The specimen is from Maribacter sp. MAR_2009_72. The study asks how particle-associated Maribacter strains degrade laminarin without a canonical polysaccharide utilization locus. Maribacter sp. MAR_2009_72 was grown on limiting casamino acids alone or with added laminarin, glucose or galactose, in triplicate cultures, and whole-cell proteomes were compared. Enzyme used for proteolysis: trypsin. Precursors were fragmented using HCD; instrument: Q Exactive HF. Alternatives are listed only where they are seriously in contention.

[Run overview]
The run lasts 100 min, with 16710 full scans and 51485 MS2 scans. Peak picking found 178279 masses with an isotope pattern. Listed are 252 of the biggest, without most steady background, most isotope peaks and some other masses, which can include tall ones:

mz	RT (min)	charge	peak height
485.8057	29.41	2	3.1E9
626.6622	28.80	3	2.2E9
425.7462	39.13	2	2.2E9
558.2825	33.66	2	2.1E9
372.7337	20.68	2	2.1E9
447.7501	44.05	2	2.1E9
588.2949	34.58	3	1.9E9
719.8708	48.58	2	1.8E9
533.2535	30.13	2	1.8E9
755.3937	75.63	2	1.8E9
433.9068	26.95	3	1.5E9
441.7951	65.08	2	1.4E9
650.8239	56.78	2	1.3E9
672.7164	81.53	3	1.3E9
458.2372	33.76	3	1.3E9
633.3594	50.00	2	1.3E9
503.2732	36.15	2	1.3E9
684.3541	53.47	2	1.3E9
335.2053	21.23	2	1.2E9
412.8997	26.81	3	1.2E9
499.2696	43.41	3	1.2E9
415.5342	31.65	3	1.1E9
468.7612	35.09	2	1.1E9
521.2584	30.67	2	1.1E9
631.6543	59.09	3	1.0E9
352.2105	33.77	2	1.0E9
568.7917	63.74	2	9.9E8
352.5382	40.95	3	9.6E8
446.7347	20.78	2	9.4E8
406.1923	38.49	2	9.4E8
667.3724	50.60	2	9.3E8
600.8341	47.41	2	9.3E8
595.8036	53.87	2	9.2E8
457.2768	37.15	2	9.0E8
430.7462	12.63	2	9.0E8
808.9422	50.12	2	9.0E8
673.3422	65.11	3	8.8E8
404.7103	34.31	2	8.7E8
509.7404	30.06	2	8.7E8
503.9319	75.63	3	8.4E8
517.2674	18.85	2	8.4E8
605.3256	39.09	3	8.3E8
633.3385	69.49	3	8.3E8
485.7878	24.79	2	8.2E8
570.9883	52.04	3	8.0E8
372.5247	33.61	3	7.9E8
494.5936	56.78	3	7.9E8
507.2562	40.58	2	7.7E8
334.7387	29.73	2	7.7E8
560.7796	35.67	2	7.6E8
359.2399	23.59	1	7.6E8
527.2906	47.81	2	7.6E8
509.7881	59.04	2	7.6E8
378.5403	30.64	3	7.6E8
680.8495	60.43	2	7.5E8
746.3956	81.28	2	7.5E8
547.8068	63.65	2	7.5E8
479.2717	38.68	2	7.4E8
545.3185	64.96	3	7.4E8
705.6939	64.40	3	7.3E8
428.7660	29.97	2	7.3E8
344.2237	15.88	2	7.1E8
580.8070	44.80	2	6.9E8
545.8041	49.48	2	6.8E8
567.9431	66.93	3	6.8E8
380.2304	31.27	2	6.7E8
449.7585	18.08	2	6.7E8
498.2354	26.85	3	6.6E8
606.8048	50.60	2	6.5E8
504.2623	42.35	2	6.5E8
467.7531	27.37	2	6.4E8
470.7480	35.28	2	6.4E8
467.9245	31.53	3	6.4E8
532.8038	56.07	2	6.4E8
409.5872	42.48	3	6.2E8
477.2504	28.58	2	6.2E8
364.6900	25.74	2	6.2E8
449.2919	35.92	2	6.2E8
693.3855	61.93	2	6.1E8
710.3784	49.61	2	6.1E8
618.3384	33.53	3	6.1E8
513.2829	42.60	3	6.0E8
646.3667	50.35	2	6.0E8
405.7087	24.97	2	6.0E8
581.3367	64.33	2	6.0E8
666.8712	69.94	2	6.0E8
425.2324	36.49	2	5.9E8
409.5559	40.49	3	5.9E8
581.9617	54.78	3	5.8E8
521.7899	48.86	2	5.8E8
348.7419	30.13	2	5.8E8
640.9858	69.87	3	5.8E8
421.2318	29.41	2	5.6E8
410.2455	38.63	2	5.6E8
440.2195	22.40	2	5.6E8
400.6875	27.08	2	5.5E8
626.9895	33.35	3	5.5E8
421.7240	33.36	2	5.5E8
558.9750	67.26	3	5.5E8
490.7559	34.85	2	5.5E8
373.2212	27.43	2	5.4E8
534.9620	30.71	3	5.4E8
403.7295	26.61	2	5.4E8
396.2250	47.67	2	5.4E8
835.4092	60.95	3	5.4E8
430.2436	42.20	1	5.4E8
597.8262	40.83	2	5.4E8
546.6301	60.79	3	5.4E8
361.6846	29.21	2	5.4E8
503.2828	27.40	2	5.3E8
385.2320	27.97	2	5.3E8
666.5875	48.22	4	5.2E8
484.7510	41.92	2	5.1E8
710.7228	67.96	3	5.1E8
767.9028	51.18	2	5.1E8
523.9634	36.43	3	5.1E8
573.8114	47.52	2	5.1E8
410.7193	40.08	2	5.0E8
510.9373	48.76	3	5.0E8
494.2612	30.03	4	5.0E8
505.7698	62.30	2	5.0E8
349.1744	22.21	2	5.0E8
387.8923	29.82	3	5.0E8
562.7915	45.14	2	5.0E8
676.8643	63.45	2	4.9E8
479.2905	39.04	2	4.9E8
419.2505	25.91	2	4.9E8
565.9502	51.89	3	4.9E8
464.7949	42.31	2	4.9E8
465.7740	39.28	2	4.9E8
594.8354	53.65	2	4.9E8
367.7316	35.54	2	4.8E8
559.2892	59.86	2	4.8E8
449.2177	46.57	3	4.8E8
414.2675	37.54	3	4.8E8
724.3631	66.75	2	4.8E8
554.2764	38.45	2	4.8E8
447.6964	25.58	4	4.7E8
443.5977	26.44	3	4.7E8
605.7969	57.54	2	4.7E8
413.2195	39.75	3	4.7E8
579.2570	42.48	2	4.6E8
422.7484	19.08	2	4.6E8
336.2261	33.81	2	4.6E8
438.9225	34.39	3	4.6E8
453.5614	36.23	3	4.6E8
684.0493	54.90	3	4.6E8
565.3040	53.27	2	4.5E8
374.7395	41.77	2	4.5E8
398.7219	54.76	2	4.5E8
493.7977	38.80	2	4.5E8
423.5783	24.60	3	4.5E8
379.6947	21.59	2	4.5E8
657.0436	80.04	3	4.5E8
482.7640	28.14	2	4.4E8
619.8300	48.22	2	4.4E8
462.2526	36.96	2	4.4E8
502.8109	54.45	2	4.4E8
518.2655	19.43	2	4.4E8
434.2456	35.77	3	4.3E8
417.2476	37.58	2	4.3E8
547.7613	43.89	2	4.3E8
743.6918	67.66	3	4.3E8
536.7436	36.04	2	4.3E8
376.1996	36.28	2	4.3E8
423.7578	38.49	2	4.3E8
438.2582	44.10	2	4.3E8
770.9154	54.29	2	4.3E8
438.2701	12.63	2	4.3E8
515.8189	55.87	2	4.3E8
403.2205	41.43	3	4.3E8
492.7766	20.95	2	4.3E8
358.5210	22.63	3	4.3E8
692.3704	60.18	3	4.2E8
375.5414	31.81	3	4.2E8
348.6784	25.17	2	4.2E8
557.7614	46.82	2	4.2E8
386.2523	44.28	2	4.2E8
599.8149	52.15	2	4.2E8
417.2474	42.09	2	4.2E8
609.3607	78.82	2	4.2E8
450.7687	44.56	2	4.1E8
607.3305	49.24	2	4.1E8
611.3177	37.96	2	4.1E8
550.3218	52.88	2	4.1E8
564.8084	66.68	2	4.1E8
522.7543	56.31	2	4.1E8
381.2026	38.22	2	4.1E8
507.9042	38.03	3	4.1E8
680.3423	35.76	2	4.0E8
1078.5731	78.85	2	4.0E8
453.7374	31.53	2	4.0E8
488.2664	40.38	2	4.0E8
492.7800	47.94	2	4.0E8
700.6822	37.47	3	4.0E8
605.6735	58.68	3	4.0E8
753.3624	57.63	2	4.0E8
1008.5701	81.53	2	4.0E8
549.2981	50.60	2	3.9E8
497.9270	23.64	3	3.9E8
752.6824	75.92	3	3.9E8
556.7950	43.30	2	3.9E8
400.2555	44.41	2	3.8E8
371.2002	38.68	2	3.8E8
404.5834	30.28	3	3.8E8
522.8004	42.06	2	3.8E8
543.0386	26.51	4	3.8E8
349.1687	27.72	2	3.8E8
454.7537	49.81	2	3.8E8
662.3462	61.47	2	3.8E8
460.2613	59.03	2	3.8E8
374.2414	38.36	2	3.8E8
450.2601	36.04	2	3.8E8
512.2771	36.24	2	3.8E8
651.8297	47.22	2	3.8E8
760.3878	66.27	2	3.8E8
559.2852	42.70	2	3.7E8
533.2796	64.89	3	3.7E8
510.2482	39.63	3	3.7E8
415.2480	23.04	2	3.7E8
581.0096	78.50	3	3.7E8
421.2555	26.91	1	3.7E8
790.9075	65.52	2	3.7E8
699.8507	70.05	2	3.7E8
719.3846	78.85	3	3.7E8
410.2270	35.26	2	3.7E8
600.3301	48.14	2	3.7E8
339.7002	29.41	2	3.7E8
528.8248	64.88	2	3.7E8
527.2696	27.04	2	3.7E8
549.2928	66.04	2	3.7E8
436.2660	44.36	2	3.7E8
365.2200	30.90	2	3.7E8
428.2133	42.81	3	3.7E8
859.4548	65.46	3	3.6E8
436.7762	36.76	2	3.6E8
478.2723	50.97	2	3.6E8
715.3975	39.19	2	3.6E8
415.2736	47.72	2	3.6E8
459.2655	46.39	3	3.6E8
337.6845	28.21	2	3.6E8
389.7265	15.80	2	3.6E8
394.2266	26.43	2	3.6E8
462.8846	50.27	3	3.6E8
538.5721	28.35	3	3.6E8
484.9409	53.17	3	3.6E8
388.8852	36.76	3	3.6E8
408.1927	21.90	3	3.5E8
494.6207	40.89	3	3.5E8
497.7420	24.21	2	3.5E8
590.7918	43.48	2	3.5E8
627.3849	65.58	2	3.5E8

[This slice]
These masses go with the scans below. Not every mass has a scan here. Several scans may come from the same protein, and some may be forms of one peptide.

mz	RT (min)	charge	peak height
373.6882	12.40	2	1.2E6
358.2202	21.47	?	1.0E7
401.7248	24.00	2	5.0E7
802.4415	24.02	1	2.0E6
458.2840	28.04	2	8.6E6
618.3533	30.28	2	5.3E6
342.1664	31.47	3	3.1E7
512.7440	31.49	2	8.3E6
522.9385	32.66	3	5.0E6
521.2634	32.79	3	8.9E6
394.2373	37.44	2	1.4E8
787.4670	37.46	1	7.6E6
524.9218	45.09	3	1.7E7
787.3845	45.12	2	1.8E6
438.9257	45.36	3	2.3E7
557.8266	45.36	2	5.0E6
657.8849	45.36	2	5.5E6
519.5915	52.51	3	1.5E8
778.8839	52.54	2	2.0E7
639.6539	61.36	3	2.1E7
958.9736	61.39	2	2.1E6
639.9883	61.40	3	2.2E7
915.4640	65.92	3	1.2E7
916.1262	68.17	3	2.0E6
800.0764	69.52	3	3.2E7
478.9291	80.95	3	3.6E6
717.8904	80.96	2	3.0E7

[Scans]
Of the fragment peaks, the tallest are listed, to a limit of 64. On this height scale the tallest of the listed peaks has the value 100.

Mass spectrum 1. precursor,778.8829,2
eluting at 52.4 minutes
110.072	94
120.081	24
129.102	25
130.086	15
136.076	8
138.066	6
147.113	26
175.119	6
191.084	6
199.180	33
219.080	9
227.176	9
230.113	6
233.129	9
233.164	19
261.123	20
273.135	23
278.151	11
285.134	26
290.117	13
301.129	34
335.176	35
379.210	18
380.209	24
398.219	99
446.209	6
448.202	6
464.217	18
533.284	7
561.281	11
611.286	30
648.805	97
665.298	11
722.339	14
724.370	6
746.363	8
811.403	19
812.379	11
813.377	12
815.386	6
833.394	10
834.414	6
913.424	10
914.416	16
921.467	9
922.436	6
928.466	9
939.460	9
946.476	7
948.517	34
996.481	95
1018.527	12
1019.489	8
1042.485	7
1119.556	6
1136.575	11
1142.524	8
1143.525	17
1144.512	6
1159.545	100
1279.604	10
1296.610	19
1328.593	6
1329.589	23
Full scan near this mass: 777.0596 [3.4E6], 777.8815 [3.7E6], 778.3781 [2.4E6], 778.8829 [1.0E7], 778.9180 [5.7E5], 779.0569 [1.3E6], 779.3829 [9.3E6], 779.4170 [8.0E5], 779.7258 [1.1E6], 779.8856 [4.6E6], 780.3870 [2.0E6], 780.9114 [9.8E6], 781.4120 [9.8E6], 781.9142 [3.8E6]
Interpretation: IFHYGQSIFEGMK [firm]
From: Branched-chain-amino-acid aminotransferase (SAMN05192545_2311, A0ABY0UM87, Maribacter dokdonensis)
Ion assignments:
- 1159.55: y10
- 398.22: b3
- 648.81: y11^2+
- 996.48: y9
- 110.07: H immonium
- 335.18: y3
- 301.13: int(HY)
- 611.29: y5
- 285.13: int(FH)
- 147.11: y1
- 129.10: y1-H2O
- 120.08: F immonium
- 380.21: b3-H2O
- 273.14: int(HY-CO)
- 261.12: y2-NH3
- 1296.61: y11
- 233.16: a2
- 811.40: y7
- 464.22: y4
- 130.09: y1-NH3
- 722.34: y12^2+
- 561.28: b4
- 278.15: y2
- 833.39: b7
- 1279.60: b11
- 928.47: b8-H2O
- 939.46: y8
- 746.36: b6
- 136.08: Y immonium
- 1142.52: y10-NH3
- 533.28: a4
- 946.48: b8
- 448.20: int(FHY)
- 815.39: b7-H2O
- 724.37: y6
- 922.44: y8-NH3
- 446.21: y4-H2O

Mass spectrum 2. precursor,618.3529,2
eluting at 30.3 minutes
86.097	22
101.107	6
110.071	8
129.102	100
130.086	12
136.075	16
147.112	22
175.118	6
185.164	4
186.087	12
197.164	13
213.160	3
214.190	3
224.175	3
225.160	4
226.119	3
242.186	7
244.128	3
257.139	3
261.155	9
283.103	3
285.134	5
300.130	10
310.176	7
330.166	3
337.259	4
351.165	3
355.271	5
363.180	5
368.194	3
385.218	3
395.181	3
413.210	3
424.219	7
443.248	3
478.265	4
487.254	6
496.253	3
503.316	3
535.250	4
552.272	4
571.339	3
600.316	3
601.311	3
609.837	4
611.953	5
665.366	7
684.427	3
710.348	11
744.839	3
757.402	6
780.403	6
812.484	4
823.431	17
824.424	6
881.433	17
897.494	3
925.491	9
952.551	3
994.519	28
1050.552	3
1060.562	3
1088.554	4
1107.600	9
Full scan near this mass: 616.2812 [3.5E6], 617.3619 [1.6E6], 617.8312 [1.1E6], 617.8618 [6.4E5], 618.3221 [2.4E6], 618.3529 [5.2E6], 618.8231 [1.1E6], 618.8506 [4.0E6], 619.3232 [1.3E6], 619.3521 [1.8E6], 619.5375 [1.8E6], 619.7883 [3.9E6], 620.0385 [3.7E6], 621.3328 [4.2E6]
Interpretation: KIITDIQYNK [good] or KLITDIQYNK [speculative]
From: Branched-chain-amino-acid aminotransferase (SAMN05192545_2311, A0ABY0UM87, Maribacter dokdonensis)
Ion assignments, assuming the first:
- 129.10: y1-H2O
- 994.52: y8
- 86.10: L/I immonium
- 147.11: y1
- 881.43: y7
- 136.08: Y immonium
- 130.09: y1-NH3
- 261.16: y2
- 1107.60: y9
- 424.22: y3
- 665.37: y5
- 242.19: b2
- 101.11: a1
- 355.27: b3
- 552.27: y4
- 535.25: y4-NH3
- 609.84: precursor-NH3^2+
- 225.16: b2-NH3
- 812.48: b7
- 337.26: b3-H2O
- 571.34: b5
- 244.13: y2-NH3
- 224.18: b2-H2O
- 330.17: int(ITD)
- 214.19: a2
- 443.25: int(IITD)
- 684.43: b6
Probably mixed in: ANNLINNATYK (2+), giving b2 186.09, b3 300.13, y2 310.18, b4 413.21, y6 710.35, y7 823.43, y9 1050.55

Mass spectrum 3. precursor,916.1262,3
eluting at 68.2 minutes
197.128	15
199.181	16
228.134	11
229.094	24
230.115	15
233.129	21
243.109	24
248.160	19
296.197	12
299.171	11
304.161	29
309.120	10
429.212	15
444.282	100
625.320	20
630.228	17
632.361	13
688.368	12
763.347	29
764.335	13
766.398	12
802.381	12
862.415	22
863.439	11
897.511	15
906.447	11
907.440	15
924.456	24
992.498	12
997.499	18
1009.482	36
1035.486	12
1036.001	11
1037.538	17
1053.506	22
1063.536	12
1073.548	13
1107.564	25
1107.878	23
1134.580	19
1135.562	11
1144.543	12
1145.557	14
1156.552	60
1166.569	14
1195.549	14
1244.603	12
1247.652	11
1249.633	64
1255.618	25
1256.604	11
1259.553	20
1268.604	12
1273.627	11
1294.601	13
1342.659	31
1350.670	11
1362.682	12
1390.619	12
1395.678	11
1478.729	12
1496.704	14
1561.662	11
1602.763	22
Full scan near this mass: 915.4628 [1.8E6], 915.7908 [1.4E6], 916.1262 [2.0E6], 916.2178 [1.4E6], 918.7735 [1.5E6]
Interpretation: EAGDVGRPAALQ(+0.98)TQTPVESAFEEITK as its M+1 isotope [fair] or EAGDVGRPAALQTQ(+0.98)TPVESAFEEITK as its M+1 isotope [speculative]
Ion assignments, assuming the first:
- 1249.63: y11
- 924.46: b10
- 1053.51: y9
- 625.32: y11^2+
- 1134.58: y10-H2O
- 248.16: y2
- 1037.54: b11
- 230.12: a3
- 907.44: b10-NH3
- 1496.70: b15
- 1166.57: b12
- 766.40: y6
- 1035.49: y9-H2O
- 1478.73: y13
- 1350.67: y12
- 1135.56: y10-NH3
- 1395.68: b14
- 906.45: b10-H2O

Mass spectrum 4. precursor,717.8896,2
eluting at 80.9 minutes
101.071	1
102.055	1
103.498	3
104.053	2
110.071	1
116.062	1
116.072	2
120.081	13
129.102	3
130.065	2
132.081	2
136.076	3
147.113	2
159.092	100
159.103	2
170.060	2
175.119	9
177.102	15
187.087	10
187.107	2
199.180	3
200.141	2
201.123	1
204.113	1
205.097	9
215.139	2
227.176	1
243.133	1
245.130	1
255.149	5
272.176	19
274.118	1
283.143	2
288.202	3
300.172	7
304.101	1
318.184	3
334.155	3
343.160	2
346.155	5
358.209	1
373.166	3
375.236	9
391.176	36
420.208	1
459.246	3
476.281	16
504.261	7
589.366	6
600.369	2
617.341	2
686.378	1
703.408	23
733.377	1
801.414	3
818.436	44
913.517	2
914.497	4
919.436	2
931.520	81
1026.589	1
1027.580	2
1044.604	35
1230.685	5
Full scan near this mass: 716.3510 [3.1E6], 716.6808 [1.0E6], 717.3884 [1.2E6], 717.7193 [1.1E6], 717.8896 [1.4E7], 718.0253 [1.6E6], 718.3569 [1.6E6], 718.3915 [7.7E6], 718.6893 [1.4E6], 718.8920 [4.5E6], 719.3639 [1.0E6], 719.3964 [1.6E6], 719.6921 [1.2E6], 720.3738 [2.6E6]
Interpretation: GFWILDNITSLR [firm]
Ion assignments:
- 159.09: W immonium
- 931.52: y8
- 818.44: y7
- 391.18: b3
- 1044.60: y9
- 703.41: y6
- 272.18: int(WI-CO)
- 476.28: y4
- 177.10: a2
- 120.08: F immonium
- 187.09: b2-H2O
- 175.12: y1
- 205.10: b2
- 375.24: y3
- 504.26: b4
- 300.17: int(WI)
- 589.37: y5
- 1230.69: y10
- 914.50: y8-NH3
- 288.20: y2
- 373.17: b3-H2O
- 801.41: y7-NH3
- 199.18: int(IL-CO)
- 334.16: int(FW)
- 913.52: y8-H2O
- 617.34: b5
- 215.14: int(IT)
- 343.16: int(LDN)
- 1027.58: y9-NH3
- 686.38: y6-NH3
- 227.18: int(IL)
- 358.21: y3-NH3
- 1026.59: y9-H2O
- 201.12: int(SL)

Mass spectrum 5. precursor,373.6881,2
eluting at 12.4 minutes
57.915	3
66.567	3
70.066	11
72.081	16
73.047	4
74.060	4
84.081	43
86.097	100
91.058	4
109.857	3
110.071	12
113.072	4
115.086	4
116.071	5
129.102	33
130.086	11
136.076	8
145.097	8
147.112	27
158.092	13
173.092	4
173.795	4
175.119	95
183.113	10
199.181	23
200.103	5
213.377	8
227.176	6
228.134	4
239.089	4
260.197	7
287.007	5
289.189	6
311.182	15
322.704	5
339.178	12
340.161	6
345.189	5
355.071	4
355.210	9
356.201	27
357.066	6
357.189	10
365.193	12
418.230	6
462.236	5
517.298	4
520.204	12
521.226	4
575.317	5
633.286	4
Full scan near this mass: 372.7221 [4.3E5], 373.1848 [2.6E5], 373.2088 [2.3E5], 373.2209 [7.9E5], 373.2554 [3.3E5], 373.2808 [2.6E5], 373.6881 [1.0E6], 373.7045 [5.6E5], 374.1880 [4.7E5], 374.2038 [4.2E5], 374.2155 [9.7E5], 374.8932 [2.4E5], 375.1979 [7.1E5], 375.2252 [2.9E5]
Interpretation: DNVEAAK [fair]
From: TonB-linked outer membrane protein, SusC/RagA family (SAMN05192545_2574, A0ABY0UQ47, Maribacter dokdonensis), if the peptide is right
Ion assignments:
- 84.08: K-NH3 immonium
- 129.10: y1-H2O
- 147.11: y1
- 72.08: V immonium
- 130.09: y1-NH3
- 418.23: y4
- 289.19: y3
- 517.30: y5

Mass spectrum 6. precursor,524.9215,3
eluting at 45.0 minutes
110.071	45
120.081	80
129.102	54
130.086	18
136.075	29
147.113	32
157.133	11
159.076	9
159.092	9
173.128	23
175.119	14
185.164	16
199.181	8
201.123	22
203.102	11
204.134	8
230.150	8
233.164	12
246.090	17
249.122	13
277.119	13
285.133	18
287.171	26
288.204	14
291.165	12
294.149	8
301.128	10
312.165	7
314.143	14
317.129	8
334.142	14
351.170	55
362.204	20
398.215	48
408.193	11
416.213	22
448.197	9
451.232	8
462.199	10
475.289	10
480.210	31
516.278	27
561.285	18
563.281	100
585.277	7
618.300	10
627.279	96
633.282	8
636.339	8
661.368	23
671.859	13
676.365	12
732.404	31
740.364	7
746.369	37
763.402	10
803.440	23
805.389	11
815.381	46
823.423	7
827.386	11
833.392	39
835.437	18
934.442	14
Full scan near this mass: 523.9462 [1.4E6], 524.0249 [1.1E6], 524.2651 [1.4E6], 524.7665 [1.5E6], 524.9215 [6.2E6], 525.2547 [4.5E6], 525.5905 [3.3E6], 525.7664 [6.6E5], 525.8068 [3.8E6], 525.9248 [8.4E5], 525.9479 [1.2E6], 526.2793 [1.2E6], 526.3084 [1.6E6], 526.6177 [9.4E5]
Compared with scan 1, the neutral mass is about 15.99 Da heavier. Recurring here: scan 1's b3, b4, b6, b7 and y1. Moved by the same mass: that scan's y2 to 294.15, y3 to 351.17, y4 to 480.21, y5 to 627.28, y6 to 740.36.
Interpretation: IFHYGQSIFEGM(+15.99)K [firm]
From: Branched-chain-amino-acid aminotransferase (SAMN05192545_2311, A0ABY0UM87, Maribacter dokdonensis)
Ion assignments:
- 563.28: y5-CH4SO
- 627.28: y5
- 120.08: F immonium
- 351.17: y3
- 129.10: y1-H2O
- 398.22: b3
- 815.38: b7-H2O
- 110.07: H immonium
- 833.39: b7
- 746.37: b6
- 147.11: y1
- 480.21: y4
- 136.08: Y immonium
- 287.17: y3-CH4SO
- 173.13: int(SI-CO)
- 201.12: int(SI)
- 416.21: y4-CH4SO
- 285.13: int(FH)
- 561.29: b4
- 130.09: y1-NH3
- 334.14: y3-NH3
- 314.14: y5^2+
- 277.12: y2-NH3
- 233.16: a2
- 676.37: y6-CH4SO
- 827.39: y7
- 408.19: b7-H2O^2+
- 462.20: y4-H2O
- 301.13: int(HY)
- 763.40: y7-CH4SO
- 618.30: b5
- 448.20: int(FHY)
- 230.15: y2-CH4SO
- 294.15: y2
- 740.36: y6

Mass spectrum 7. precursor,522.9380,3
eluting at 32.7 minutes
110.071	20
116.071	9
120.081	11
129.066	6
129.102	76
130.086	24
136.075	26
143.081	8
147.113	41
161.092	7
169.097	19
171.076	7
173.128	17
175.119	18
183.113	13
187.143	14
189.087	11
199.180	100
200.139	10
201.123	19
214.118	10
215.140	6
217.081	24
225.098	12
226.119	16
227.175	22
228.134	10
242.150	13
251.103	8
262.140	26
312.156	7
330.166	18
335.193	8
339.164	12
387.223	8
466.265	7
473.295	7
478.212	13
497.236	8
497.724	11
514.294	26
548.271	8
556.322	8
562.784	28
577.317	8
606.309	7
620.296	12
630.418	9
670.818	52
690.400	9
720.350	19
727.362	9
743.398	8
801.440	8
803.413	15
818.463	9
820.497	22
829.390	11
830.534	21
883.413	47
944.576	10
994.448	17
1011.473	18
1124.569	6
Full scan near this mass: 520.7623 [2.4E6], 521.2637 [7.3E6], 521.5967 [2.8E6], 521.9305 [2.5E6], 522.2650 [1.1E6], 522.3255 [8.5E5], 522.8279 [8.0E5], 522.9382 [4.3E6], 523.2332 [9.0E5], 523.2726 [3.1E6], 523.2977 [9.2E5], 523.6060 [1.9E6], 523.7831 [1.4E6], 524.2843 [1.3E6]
Interpretation: IITDIQYNKSEDK [good] or LITDIQYNKSEDK [speculative]
From: Branched-chain-amino-acid aminotransferase (SAMN05192545_2311, A0ABY0UM87, Maribacter dokdonensis)
Ion assignments, assuming the first:
- 199.18: a2
- 129.10: y1-H2O
- 670.82: y11^2+
- 883.41: y7
- 147.11: y1
- 562.78: y9^2+
- 262.14: y2
- 136.08: Y immonium
- 217.08: int(TD)
- 130.09: y1-NH3
- 227.18: b2
- 720.35: y6
- 330.17: int(ITD)
- 1011.47: y8
- 994.45: y8-NH3
- 187.14: int(IT-CO)
- 242.15: int(IQ)
- 478.21: y4
- 620.30: y10^2+
- 497.72: y8-NH3^2+
- 189.09: int(TD-CO)
- 727.36: y12^2+
- 497.24: y8-H2O^2+
- 606.31: y5
- 312.16: int(ITD-H2O)
- 215.14: int(IT)

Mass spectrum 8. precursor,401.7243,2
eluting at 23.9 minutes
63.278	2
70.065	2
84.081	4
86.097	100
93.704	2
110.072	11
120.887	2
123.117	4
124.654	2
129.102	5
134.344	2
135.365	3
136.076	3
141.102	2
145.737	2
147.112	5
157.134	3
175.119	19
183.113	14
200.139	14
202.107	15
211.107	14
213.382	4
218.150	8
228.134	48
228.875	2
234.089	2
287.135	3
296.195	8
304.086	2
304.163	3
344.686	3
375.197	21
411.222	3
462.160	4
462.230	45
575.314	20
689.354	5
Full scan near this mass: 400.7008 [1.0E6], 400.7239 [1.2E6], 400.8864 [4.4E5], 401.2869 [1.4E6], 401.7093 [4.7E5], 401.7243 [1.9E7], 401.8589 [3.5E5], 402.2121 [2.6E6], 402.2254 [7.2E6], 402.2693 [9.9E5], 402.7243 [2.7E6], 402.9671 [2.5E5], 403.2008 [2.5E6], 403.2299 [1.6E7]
Interpretation: LNISAER [firm]
From: Branched-chain-amino-acid aminotransferase (SAMN05192545_2311, A0ABY0UM87, Maribacter dokdonensis)
Ion assignments:
- 86.10: L/I immonium
- 228.13: b2
- 462.23: y4
- 375.20: y3
- 575.31: y5
- 175.12: y1
- 211.11: b2-NH3
- 200.14: a2
- 689.35: y6
- 411.22: b4-NH3
- 304.16: y2
- 287.14: y2-NH3

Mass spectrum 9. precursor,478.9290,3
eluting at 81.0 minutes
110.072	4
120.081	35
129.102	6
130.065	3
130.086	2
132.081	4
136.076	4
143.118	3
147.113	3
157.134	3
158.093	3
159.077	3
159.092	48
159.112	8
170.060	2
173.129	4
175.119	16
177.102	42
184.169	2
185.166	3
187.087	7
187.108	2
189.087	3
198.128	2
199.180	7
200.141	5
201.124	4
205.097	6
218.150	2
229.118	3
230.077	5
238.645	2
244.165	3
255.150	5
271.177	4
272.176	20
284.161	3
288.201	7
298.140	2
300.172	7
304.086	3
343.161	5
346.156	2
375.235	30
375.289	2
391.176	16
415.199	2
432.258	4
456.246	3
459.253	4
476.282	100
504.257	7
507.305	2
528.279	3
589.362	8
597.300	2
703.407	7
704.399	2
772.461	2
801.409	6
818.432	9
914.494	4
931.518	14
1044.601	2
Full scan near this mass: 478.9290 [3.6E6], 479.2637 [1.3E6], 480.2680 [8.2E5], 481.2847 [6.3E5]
Same neutral mass as scan 4, at another charge and at about the same time. Recurring here: scan 4's y2, y3, y4, y5, y6, y7, y8 and y9.
Interpretation: GFWILDNITSLR [firm]
Ion assignments:
- 476.28: y4
- 159.09: W immonium
- 177.10: a2
- 120.08: F immonium
- 375.24: y3
- 272.18: int(WI-CO)
- 175.12: y1
- 391.18: b3
- 931.52: y8
- 818.43: y7
- 589.36: y5
- 504.26: b4
- 187.09: b2-H2O
- 703.41: y6
- 300.17: int(WI)
- 288.20: y2
- 205.10: b2
- 801.41: y7-NH3
- 230.08: int(DN)
- 343.16: int(LDN)
- 914.49: y8-NH3
- 271.18: y2-NH3
- 459.25: y4-NH3
- 201.12: int(SL)
- 173.13: int(SL-CO)
- 189.09: int(TS)
- 158.09: y1-NH3
- 528.28: int(WILD)
- 456.25: int(ILDN)
- 229.12: int(LD)
- 238.65: y4^2+
- 1044.60: y9

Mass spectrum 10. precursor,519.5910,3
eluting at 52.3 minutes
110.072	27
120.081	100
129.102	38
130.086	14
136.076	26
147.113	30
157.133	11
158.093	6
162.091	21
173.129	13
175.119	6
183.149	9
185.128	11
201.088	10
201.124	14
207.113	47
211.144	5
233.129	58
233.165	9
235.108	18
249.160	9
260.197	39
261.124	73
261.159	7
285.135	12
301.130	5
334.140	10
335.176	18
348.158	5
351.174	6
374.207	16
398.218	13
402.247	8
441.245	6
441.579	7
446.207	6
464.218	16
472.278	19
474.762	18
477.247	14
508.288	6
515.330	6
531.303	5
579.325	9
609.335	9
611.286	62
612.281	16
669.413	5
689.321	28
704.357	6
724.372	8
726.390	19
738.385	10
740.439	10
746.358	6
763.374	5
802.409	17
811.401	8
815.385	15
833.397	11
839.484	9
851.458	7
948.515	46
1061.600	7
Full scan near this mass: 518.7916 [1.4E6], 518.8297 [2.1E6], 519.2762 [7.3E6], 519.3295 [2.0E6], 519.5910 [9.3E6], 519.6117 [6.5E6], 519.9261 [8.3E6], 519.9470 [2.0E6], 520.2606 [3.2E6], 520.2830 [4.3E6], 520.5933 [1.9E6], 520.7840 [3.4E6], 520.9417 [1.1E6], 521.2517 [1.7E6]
Same neutral mass as scan 1, at another charge and at about the same time. Shared peaks include that scan's b6, b7, y1, y3, y4, y5, y6 and y7.
Interpretation: IFHYGQSIFEGMK [firm]
From: Branched-chain-amino-acid aminotransferase (SAMN05192545_2311, A0ABY0UM87, Maribacter dokdonensis)
Ion assignments:
- 120.08: F immonium
- 261.12: y2-NH3
- 611.29: y5
- 129.10: y1-H2O
- 147.11: y1
- 110.07: H immonium
- 136.08: Y immonium
- 335.18: y3
- 464.22: y4
- 815.39: b7-H2O
- 130.09: y1-NH3
- 201.12: int(SI)
- 398.22: b3
- 173.13: int(SI-CO)
- 285.14: int(FH)
- 833.40: b7
- 334.14: int(FEG)
- 233.17: a2
- 811.40: y7
- 724.37: y6
- 261.16: b2
- 446.21: y4-H2O
- 746.36: b6
- 301.13: int(HY)
Probably mixed in: FSPYLPIEHPDIK (3+), giving b2 235.11, y2 260.20, y4 472.28, y5 609.34, y7 851.46, y8 948.52, y9 1061.60

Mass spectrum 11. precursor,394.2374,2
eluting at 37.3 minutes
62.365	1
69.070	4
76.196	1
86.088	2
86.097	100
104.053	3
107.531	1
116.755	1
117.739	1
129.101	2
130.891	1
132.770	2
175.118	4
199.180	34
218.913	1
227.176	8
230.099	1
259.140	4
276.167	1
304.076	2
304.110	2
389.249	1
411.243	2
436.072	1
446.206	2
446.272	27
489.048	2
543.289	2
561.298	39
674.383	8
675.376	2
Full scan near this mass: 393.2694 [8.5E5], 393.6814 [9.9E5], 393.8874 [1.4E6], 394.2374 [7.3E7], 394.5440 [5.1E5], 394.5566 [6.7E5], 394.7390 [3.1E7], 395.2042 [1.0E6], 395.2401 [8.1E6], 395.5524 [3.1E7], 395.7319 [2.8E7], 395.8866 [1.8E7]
Interpretation: ILDGITR [firm]
From: Branched-chain-amino-acid aminotransferase (SAMN05192545_2311, A0ABY0UM87, Maribacter dokdonensis)
Ion assignments:
- 86.10: L/I immonium
- 561.30: y5
- 199.18: a2
- 446.27: y4
- 674.38: y6
- 227.18: b2
- 259.14: y2-NH3
- 175.12: y1
- 543.29: y5-H2O
- 389.25: y3
- 276.17: y2

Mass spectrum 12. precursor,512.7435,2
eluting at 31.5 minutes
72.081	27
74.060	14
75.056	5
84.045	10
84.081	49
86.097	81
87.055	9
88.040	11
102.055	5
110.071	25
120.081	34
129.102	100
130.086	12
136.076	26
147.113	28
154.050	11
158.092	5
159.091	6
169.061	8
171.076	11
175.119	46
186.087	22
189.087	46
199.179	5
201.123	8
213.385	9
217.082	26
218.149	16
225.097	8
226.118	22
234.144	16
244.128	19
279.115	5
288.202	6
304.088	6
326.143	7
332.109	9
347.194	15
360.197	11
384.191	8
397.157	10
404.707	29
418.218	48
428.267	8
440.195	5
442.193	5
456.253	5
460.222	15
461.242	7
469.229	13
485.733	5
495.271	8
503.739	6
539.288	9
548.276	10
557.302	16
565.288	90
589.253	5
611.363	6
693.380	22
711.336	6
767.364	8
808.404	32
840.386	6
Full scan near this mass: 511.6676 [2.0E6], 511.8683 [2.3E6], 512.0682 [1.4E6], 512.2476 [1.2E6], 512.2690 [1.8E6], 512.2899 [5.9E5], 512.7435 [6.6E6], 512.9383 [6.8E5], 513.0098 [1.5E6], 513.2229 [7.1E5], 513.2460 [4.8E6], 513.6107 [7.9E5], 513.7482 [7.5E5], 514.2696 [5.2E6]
Interpretation: SEDKFGWR [good]
From: Branched-chain-amino-acid aminotransferase (SAMN05192545_2311, A0ABY0UM87, Maribacter dokdonensis)
Ion assignments:
- 565.29: y4
- 84.08: K-NH3 immonium
- 418.22: y3
- 189.09: a2
- 175.12: y1
- 120.08: F immonium
- 808.40: y6
- 404.71: y6^2+
- 217.08: b2
- 693.38: y5
- 460.22: y7-H2O^2+
- 347.19: y5^2+
- 469.23: y7^2+
- 88.04: D immonium
- 84.05: E-H2O immonium
- 332.11: b3
- 159.09: W immonium
- 503.74: precursor-H2O^2+
- 442.19: b4-H2O
- 102.06: E immonium
- 158.09: y1-NH3

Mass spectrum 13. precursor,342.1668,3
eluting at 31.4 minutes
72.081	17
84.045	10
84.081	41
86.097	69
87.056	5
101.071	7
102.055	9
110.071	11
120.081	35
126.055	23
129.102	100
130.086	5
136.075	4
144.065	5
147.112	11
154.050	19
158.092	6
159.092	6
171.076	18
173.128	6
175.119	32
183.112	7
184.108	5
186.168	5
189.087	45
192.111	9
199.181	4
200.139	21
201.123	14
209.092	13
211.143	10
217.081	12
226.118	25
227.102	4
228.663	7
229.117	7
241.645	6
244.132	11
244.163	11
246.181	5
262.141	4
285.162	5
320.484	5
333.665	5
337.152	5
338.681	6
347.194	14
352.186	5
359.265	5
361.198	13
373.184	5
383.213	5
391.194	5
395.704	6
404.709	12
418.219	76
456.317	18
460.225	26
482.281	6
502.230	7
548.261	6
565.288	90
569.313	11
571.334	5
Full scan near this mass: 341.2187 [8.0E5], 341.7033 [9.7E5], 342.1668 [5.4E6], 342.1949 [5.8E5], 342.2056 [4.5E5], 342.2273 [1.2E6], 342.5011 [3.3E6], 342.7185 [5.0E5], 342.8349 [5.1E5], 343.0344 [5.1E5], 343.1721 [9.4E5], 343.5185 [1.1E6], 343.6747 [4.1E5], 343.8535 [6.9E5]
Same neutral mass as scan 12, in a different charge state and at about the same time. Shared peaks include scan 12's b2, y1, y3, y4, y5^2+ and y6^2+.
Interpretation: SEDKFGWR [firm]
From: Branched-chain-amino-acid aminotransferase (SAMN05192545_2311, A0ABY0UM87, Maribacter dokdonensis)
Ion assignments:
- 565.29: y4
- 418.22: y3
- 189.09: a2
- 84.08: K-NH3 immonium
- 120.08: F immonium
- 175.12: y1
- 460.23: y7-H2O^2+
- 347.19: y5^2+
- 361.20: y2
- 217.08: b2
- 404.71: y6^2+
- 84.05: E-H2O immonium
- 102.06: E immonium
- 338.68: y5-NH3^2+
- 159.09: W immonium
- 158.09: y1-NH3
- 395.70: y6-H2O^2+
- 548.26: y4-NH3
- 391.19: int(DKF)

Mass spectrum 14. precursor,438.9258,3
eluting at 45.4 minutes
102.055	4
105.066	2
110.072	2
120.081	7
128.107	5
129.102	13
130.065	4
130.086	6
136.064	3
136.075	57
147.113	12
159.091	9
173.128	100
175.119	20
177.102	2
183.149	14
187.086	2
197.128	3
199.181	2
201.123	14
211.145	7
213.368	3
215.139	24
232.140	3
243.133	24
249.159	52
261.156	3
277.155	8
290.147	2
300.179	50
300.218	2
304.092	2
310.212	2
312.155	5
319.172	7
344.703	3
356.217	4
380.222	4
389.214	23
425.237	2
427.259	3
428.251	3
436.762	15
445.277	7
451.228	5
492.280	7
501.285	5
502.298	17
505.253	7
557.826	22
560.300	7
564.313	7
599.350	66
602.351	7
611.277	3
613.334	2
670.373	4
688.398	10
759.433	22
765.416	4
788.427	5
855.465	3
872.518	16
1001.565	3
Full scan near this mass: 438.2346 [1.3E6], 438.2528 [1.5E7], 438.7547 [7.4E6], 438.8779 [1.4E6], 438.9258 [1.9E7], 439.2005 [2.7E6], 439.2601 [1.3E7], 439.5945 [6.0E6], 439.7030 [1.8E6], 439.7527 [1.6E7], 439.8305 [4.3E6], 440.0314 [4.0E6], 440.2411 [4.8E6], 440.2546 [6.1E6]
Interpretation: SILEIAKDQGIK [firm]
From: Branched-chain-amino-acid aminotransferase (SAMN05192545_2311, A0ABY0UM87, Maribacter dokdonensis)
Ion assignments:
- 173.13: a2
- 557.83: y10^2+
- 759.43: y7
- 872.52: y8
- 436.76: y8^2+
- 201.12: b2
- 129.10: y1-H2O
- 147.11: y1
- 688.40: y6
- 445.28: y4
- 560.30: y5
- 492.28: y9-H2O^2+
- 130.09: y1-NH3
- 501.29: y9^2+
- 102.06: E immonium
- 380.22: y7^2+
- 356.22: int(ILE)
- 428.25: y4-NH3
- 344.70: y6^2+
- 1001.57: y9
- 425.24: b4-H2O

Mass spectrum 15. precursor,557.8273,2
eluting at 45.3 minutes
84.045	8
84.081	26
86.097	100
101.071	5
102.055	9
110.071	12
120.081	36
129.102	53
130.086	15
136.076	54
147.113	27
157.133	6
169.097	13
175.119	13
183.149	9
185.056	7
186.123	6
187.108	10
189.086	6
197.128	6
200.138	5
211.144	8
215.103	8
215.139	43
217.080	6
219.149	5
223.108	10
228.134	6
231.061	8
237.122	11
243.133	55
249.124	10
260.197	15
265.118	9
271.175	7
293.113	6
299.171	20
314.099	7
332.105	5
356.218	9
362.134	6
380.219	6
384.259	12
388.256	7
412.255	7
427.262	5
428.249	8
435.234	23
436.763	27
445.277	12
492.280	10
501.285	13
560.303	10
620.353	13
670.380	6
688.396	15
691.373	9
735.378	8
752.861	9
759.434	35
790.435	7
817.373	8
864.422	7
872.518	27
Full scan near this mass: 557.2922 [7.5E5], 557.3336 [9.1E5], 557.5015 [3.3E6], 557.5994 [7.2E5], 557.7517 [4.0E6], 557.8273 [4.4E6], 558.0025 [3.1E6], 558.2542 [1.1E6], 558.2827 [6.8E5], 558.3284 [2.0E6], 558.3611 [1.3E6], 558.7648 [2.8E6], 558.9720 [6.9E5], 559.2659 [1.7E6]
Relative to scan 14, the neutral mass is about 200.12 Da lighter. The two peak together, so the shorter may have broken off the longer in the ion source. Recurring here: scan 14's y4, y5, y6, y7, y7^2+, y8, y8^2+ and y9^2+.
Interpretation: LEIAKDQGIK [firm]
From: Branched-chain-amino-acid aminotransferase (SAMN05192545_2311, A0ABY0UM87, Maribacter dokdonensis)
Ion assignments:
- 86.10: L/I immonium
- 243.13: b2
- 129.10: y1-H2O
- 215.14: a2
- 759.43: y7
- 436.76: y8^2+
- 872.52: y8
- 147.11: y1
- 84.08: K-NH3 immonium
- 299.17: int(QGI)
- 688.40: y6
- 130.09: y1-NH3
- 260.20: y2
- 501.29: y9^2+
- 445.28: y4
- 560.30: y5
- 492.28: y9-H2O^2+
- 102.06: E immonium
- 356.22: b3
- 428.25: y4-NH3
- 84.05: E-H2O immonium
- 380.22: y7^2+
- 670.38: b6
- 101.07: Q immonium
- 200.14: int(AK)

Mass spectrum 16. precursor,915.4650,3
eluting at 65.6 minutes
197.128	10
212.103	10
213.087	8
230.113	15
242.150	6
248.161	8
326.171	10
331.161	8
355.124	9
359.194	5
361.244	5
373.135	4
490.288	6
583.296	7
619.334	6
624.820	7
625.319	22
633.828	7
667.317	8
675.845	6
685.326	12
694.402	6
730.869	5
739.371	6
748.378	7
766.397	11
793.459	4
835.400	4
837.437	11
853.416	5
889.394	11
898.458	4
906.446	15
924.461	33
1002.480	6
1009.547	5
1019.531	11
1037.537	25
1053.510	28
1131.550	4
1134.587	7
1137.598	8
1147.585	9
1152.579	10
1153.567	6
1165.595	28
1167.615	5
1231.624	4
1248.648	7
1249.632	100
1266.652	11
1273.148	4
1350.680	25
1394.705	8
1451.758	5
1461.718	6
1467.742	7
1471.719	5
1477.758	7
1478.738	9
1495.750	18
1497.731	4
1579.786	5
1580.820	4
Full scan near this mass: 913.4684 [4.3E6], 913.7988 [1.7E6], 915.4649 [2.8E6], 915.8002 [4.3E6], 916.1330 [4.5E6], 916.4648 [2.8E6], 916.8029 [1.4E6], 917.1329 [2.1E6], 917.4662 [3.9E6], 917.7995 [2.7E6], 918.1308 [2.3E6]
Interpretation: EAGDVGRPAALQTQTPVESAFEEITK [firm]
Ion assignments:
- 1249.63: y11
- 924.46: b10
- 1053.51: y9
- 1165.60: b12
- 1037.54: b11
- 1350.68: y12
- 625.32: y11^2+
- 1495.75: b15
- 906.45: b10-H2O
- 230.11: a3
- 685.33: b7
- 837.44: y7
- 766.40: y6
- 1019.53: b11-H2O
- 1266.65: b13
- 1152.58: y10
- 197.13: int(PV)
- 326.17: int(PVE)
- 1478.74: y13
- 1147.59: b12-H2O
- 355.12: b4-H2O
- 248.16: y2
- 1137.60: a12
- 1394.71: b14
- 667.32: b7-H2O
- 331.16: int(TQT)
- 633.83: b13^2+
- 748.38: b15^2+
- 624.82: b13-H2O^2+
- 583.30: b12^2+
- 675.85: y12^2+
- 739.37: b15-H2O^2+
- 1461.72: y13-NH3
- 619.33: y5
- 490.29: y4
- 242.15: int(LQ)
- 361.24: y3
- 730.87: y13-H2O^2+
- 1579.79: y14
- 1009.55: a11
- 853.42: b9
- 1231.62: y11-H2O
- 373.14: b4
- 835.40: b9-H2O

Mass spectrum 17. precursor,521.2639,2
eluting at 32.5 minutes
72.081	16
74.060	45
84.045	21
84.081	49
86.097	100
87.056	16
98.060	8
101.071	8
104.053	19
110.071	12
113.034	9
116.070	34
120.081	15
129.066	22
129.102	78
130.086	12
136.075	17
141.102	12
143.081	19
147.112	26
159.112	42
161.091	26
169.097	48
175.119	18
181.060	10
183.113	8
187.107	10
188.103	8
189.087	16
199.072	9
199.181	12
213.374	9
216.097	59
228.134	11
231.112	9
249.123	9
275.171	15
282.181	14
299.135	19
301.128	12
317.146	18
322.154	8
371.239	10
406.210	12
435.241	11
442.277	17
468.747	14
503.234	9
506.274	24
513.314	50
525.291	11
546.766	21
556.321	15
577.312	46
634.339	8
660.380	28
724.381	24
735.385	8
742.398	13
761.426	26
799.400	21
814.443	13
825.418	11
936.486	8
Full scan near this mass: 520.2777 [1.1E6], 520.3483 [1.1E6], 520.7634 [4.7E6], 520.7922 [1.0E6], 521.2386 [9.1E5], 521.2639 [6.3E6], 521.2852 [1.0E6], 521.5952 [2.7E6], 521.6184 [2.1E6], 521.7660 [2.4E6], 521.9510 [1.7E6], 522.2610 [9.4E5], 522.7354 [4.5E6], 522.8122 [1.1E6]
Interpretation: TNTFAAIM(+15.99)R as its M+1 isotope [firm]
Ion assignments:
- 86.10: L/I immonium
- 216.10: b2
- 513.31: y5-CH4SO
- 577.31: y5
- 74.06: a1
- 660.38: y6-CH4SO
- 761.43: y7-CH4SO
- 506.27: y4
- 724.38: y6
- 104.05: M immonium
- 299.14: b3-H2O
- 317.15: b3
- 175.12: y1
- 442.28: y4-CH4SO
- 87.06: N immonium
- 120.08: F immonium
- 435.24: y3
- 371.24: y3-CH4SO
- 199.07: b2-NH3
- 188.10: a2
- 322.15: y2

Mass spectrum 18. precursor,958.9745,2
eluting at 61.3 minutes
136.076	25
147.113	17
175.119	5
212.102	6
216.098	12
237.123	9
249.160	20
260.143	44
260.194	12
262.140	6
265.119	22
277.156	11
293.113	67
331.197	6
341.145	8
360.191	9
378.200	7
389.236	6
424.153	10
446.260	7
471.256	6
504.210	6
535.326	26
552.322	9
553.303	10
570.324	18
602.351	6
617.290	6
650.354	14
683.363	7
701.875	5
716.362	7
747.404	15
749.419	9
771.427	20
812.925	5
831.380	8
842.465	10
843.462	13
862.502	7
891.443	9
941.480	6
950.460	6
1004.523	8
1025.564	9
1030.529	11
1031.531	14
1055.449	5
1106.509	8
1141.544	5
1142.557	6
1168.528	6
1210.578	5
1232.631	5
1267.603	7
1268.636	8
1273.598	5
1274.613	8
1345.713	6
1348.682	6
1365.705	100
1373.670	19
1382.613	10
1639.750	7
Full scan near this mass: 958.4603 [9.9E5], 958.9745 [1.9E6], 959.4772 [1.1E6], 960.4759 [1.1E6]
Interpretation: YEMKPNEYLVDFQIK [firm]
Ion assignments:
- 1365.71: y11
- 293.11: b2
- 260.14: int(MK)
- 535.33: y4
- 136.08: Y immonium
- 265.12: a2
- 147.11: y1
- 747.40: y12^2+
- 650.35: y5
- 260.19: y2
- 424.15: b3
- 749.42: y6
- 1025.56: y8
- 341.15: int(PNE)
- 862.50: y7
- 683.36: y11^2+
- 716.36: int(PNEYLV)
- 1639.75: b13-H2O
- 1267.60: b10
- 1348.68: y11-NH3
- 617.29: int(PNEYL)
- 212.10: int(PN)
- 504.21: int(PNEY)
- 950.46: precursor-NH3^2+
- 1168.53: b9
- 1055.45: b8
- 812.93: y13^2+
Probably mixed in: YITYTDQGMAPLDAIDK (2+), giving y2 262.14, b2 277.16, b3 378.20, y4 446.26, y7 771.43, y8 842.47, y10 1030.53

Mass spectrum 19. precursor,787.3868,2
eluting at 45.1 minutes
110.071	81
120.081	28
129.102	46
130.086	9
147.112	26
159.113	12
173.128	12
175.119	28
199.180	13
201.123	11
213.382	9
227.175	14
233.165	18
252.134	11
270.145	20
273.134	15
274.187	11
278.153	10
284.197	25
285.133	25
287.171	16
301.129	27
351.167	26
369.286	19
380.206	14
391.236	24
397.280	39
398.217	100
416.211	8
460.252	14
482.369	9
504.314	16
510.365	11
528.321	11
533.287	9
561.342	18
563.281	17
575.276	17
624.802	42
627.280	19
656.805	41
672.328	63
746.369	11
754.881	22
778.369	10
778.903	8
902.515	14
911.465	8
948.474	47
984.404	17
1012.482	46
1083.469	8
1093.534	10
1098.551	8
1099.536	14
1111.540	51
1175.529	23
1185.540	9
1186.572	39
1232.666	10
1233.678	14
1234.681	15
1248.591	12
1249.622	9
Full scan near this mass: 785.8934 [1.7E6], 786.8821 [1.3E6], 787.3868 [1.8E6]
Interpretation: IFHYGQSIFEGM(+15.99)K as its M+1 isotope [firm]
From: Branched-chain-amino-acid aminotransferase (SAMN05192545_2311, A0ABY0UM87, Maribacter dokdonensis)
Ion assignments:
- 398.22: b3
- 110.07: H immonium
- 1111.54: y10-CH4SO
- 948.47: y9-CH4SO
- 129.10: y1-H2O
- 1012.48: y9
- 624.80: y11-CH4SO^2+
- 656.81: y11^2+
- 120.08: F immonium
- 147.11: y1
- 351.17: y3
- 1175.53: y10
- 754.88: precursor-CH4SO^2+
- 627.28: y5
- 233.17: a2
- 563.28: y5-CH4SO
- 287.17: y3-CH4SO
- 380.21: b3-H2O
- 1248.59: y11-CH4SO
- 746.37: b6
- 1093.53: b9
- 778.37: precursor-NH3^2+
- 130.09: y1-NH3
- 416.21: y4-CH4SO

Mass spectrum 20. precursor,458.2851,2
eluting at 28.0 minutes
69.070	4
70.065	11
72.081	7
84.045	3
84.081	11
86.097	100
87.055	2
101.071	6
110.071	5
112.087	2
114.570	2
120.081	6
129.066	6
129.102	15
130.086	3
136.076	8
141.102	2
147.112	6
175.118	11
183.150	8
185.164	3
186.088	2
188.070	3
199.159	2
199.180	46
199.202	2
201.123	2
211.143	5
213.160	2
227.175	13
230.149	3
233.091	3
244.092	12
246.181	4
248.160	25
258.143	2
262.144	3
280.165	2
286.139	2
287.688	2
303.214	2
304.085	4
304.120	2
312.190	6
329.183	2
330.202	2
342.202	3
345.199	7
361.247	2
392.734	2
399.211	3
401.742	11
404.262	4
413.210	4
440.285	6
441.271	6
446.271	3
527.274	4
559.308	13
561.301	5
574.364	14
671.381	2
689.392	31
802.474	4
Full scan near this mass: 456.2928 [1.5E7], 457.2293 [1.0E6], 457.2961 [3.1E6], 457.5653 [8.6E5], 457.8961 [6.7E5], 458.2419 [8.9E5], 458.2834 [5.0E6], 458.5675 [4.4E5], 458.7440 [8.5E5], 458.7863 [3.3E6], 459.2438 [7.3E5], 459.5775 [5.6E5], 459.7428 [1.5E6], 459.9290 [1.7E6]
Relative to scan 11, this peptide measures about 128.10 Da heavier. The peaks in common include that scan's b2. Shifted by that mass: that scan's y1 to 303.21 (y2 here), y2 to 404.26 (y3 here), y4 to 574.36 (y5 here), y5 to 689.39 (y6 here), y6 to 802.47 (y7 here).
Interpretation: ILDGITRK [firm]
From: Branched-chain-amino-acid aminotransferase (SAMN05192545_2311, A0ABY0UM87, Maribacter dokdonensis)
Ion assignments:
- 86.10: L/I immonium
- 199.18: a2
- 689.39: y6
- 129.10: y1-H2O
- 574.36: y5
- 227.18: b2
- 84.08: K-NH3 immonium
- 401.74: y7^2+
- 345.20: y6^2+
- 147.11: y1
- 802.47: y7
- 404.26: y3
- 130.09: y1-NH3
- 342.20: b3
- 671.38: y6-H2O
- 287.69: y5^2+
- 112.09: R-NH3 immonium
- 303.21: y2
- 392.73: y7-H2O^2+
- 286.14: int(LDG)

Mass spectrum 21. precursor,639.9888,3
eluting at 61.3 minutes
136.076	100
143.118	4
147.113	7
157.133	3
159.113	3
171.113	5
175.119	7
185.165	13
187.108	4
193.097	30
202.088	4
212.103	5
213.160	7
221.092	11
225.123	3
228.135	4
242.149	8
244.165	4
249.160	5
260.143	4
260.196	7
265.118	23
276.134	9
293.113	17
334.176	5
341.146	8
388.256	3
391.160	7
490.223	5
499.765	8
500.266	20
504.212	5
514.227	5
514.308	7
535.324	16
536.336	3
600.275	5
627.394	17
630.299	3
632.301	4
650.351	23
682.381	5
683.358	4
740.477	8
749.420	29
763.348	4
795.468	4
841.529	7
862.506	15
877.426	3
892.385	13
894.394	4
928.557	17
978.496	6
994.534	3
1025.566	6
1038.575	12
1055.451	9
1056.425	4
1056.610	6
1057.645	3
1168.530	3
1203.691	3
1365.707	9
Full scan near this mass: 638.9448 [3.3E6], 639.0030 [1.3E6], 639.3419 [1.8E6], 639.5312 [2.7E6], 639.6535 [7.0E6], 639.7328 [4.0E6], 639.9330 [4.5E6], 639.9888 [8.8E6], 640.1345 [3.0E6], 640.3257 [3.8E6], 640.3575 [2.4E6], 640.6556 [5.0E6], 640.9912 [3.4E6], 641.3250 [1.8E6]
Interpretation: YEMKPNEYLVDFQIK as its M+1 isotope [firm]
Ion assignments:
- 136.08: Y immonium
- 749.42: y6
- 650.35: y5
- 265.12: a2
- 293.11: b2
- 535.32: y4
- 862.51: y7
- 892.39: b7
- 185.17: int(LV-CO)
- 1055.45: b8
- 1365.71: y11
- 276.13: int(FQ)
- 341.15: int(PNE)
- 242.15: int(QI)
- 147.11: y1
- 260.20: y2
- 391.16: int(DFQ)
- 213.16: int(LV)
- 1025.57: y8
- 212.10: int(PN)
- 504.21: int(PNEY)
- 260.14: int(MK)
- 763.35: b6
- 683.36: y11^2+
- 388.26: y3
- 1168.53: b9

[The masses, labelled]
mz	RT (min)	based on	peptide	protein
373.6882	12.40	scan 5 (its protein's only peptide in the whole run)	DNVEAAK (uncertain)	TonB-linked outer membrane protein, SusC/RagA family (A0ABY0UQ47), if the peptide is right (rests on one peptide)
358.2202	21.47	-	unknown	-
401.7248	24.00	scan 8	LNISAER	Branched-chain-amino-acid aminotransferase (A0ABY0UM87)
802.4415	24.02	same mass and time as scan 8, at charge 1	LNISAER	Branched-chain-amino-acid aminotransferase (A0ABY0UM87)
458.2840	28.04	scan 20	ILDGITRK	Branched-chain-amino-acid aminotransferase (A0ABY0UM87)
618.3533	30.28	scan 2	KIITDIQYNK	Branched-chain-amino-acid aminotransferase (A0ABY0UM87)
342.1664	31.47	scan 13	SEDKFGWR	Branched-chain-amino-acid aminotransferase (A0ABY0UM87)
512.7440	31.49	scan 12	SEDKFGWR	Branched-chain-amino-acid aminotransferase (A0ABY0UM87)
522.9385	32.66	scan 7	IITDIQYNKSEDK	Branched-chain-amino-acid aminotransferase (A0ABY0UM87)
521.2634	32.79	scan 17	TNTFAAIM(+15.99)R as its M+1 isotope	-
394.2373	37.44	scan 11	ILDGITR	Branched-chain-amino-acid aminotransferase (A0ABY0UM87)
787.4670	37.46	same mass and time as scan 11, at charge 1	ILDGITR	Branched-chain-amino-acid aminotransferase (A0ABY0UM87)
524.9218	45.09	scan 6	IFHYGQSIFEGM(+15.99)K	Branched-chain-amino-acid aminotransferase (A0ABY0UM87)
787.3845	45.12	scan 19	IFHYGQSIFEGM(+15.99)K as its M+1 isotope	Branched-chain-amino-acid aminotransferase (A0ABY0UM87)
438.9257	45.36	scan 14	SILEIAKDQGIK	Branched-chain-amino-acid aminotransferase (A0ABY0UM87)
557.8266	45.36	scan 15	LEIAKDQGIK	Branched-chain-amino-acid aminotransferase (A0ABY0UM87)
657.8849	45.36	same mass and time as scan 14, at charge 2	SILEIAKDQGIK	Branched-chain-amino-acid aminotransferase (A0ABY0UM87)
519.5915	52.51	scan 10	IFHYGQSIFEGMK	Branched-chain-amino-acid aminotransferase (A0ABY0UM87)
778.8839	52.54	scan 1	IFHYGQSIFEGMK	Branched-chain-amino-acid aminotransferase (A0ABY0UM87)
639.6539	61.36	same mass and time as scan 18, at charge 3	YEMKPNEYLVDFQIK	-
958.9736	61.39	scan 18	YEMKPNEYLVDFQIK	-
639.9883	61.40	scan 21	YEMKPNEYLVDFQIK as its M+1 isotope	-
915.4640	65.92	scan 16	EAGDVGRPAALQTQTPVESAFEEITK	-
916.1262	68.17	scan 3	EAGDVGRPAALQ(+0.98)TQTPVESAFEEITK as its M+1 isotope (uncertain)	-
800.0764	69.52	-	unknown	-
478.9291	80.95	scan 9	GFWILDNITSLR	-
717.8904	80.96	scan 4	GFWILDNITSLR	-

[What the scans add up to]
- Scans 1, 2, 6, 7, 8, 10, 11, 12, 13, 14, 15, 19 and 20: 9 peptides of Branched-chain-amino-acid aminotransferase (SAMN05192545_2311, A0ABY0UM87, Maribacter dokdonensis). These scans cover residues 65-77, 98-104, 255-274 and 334-351 of its 356 residues.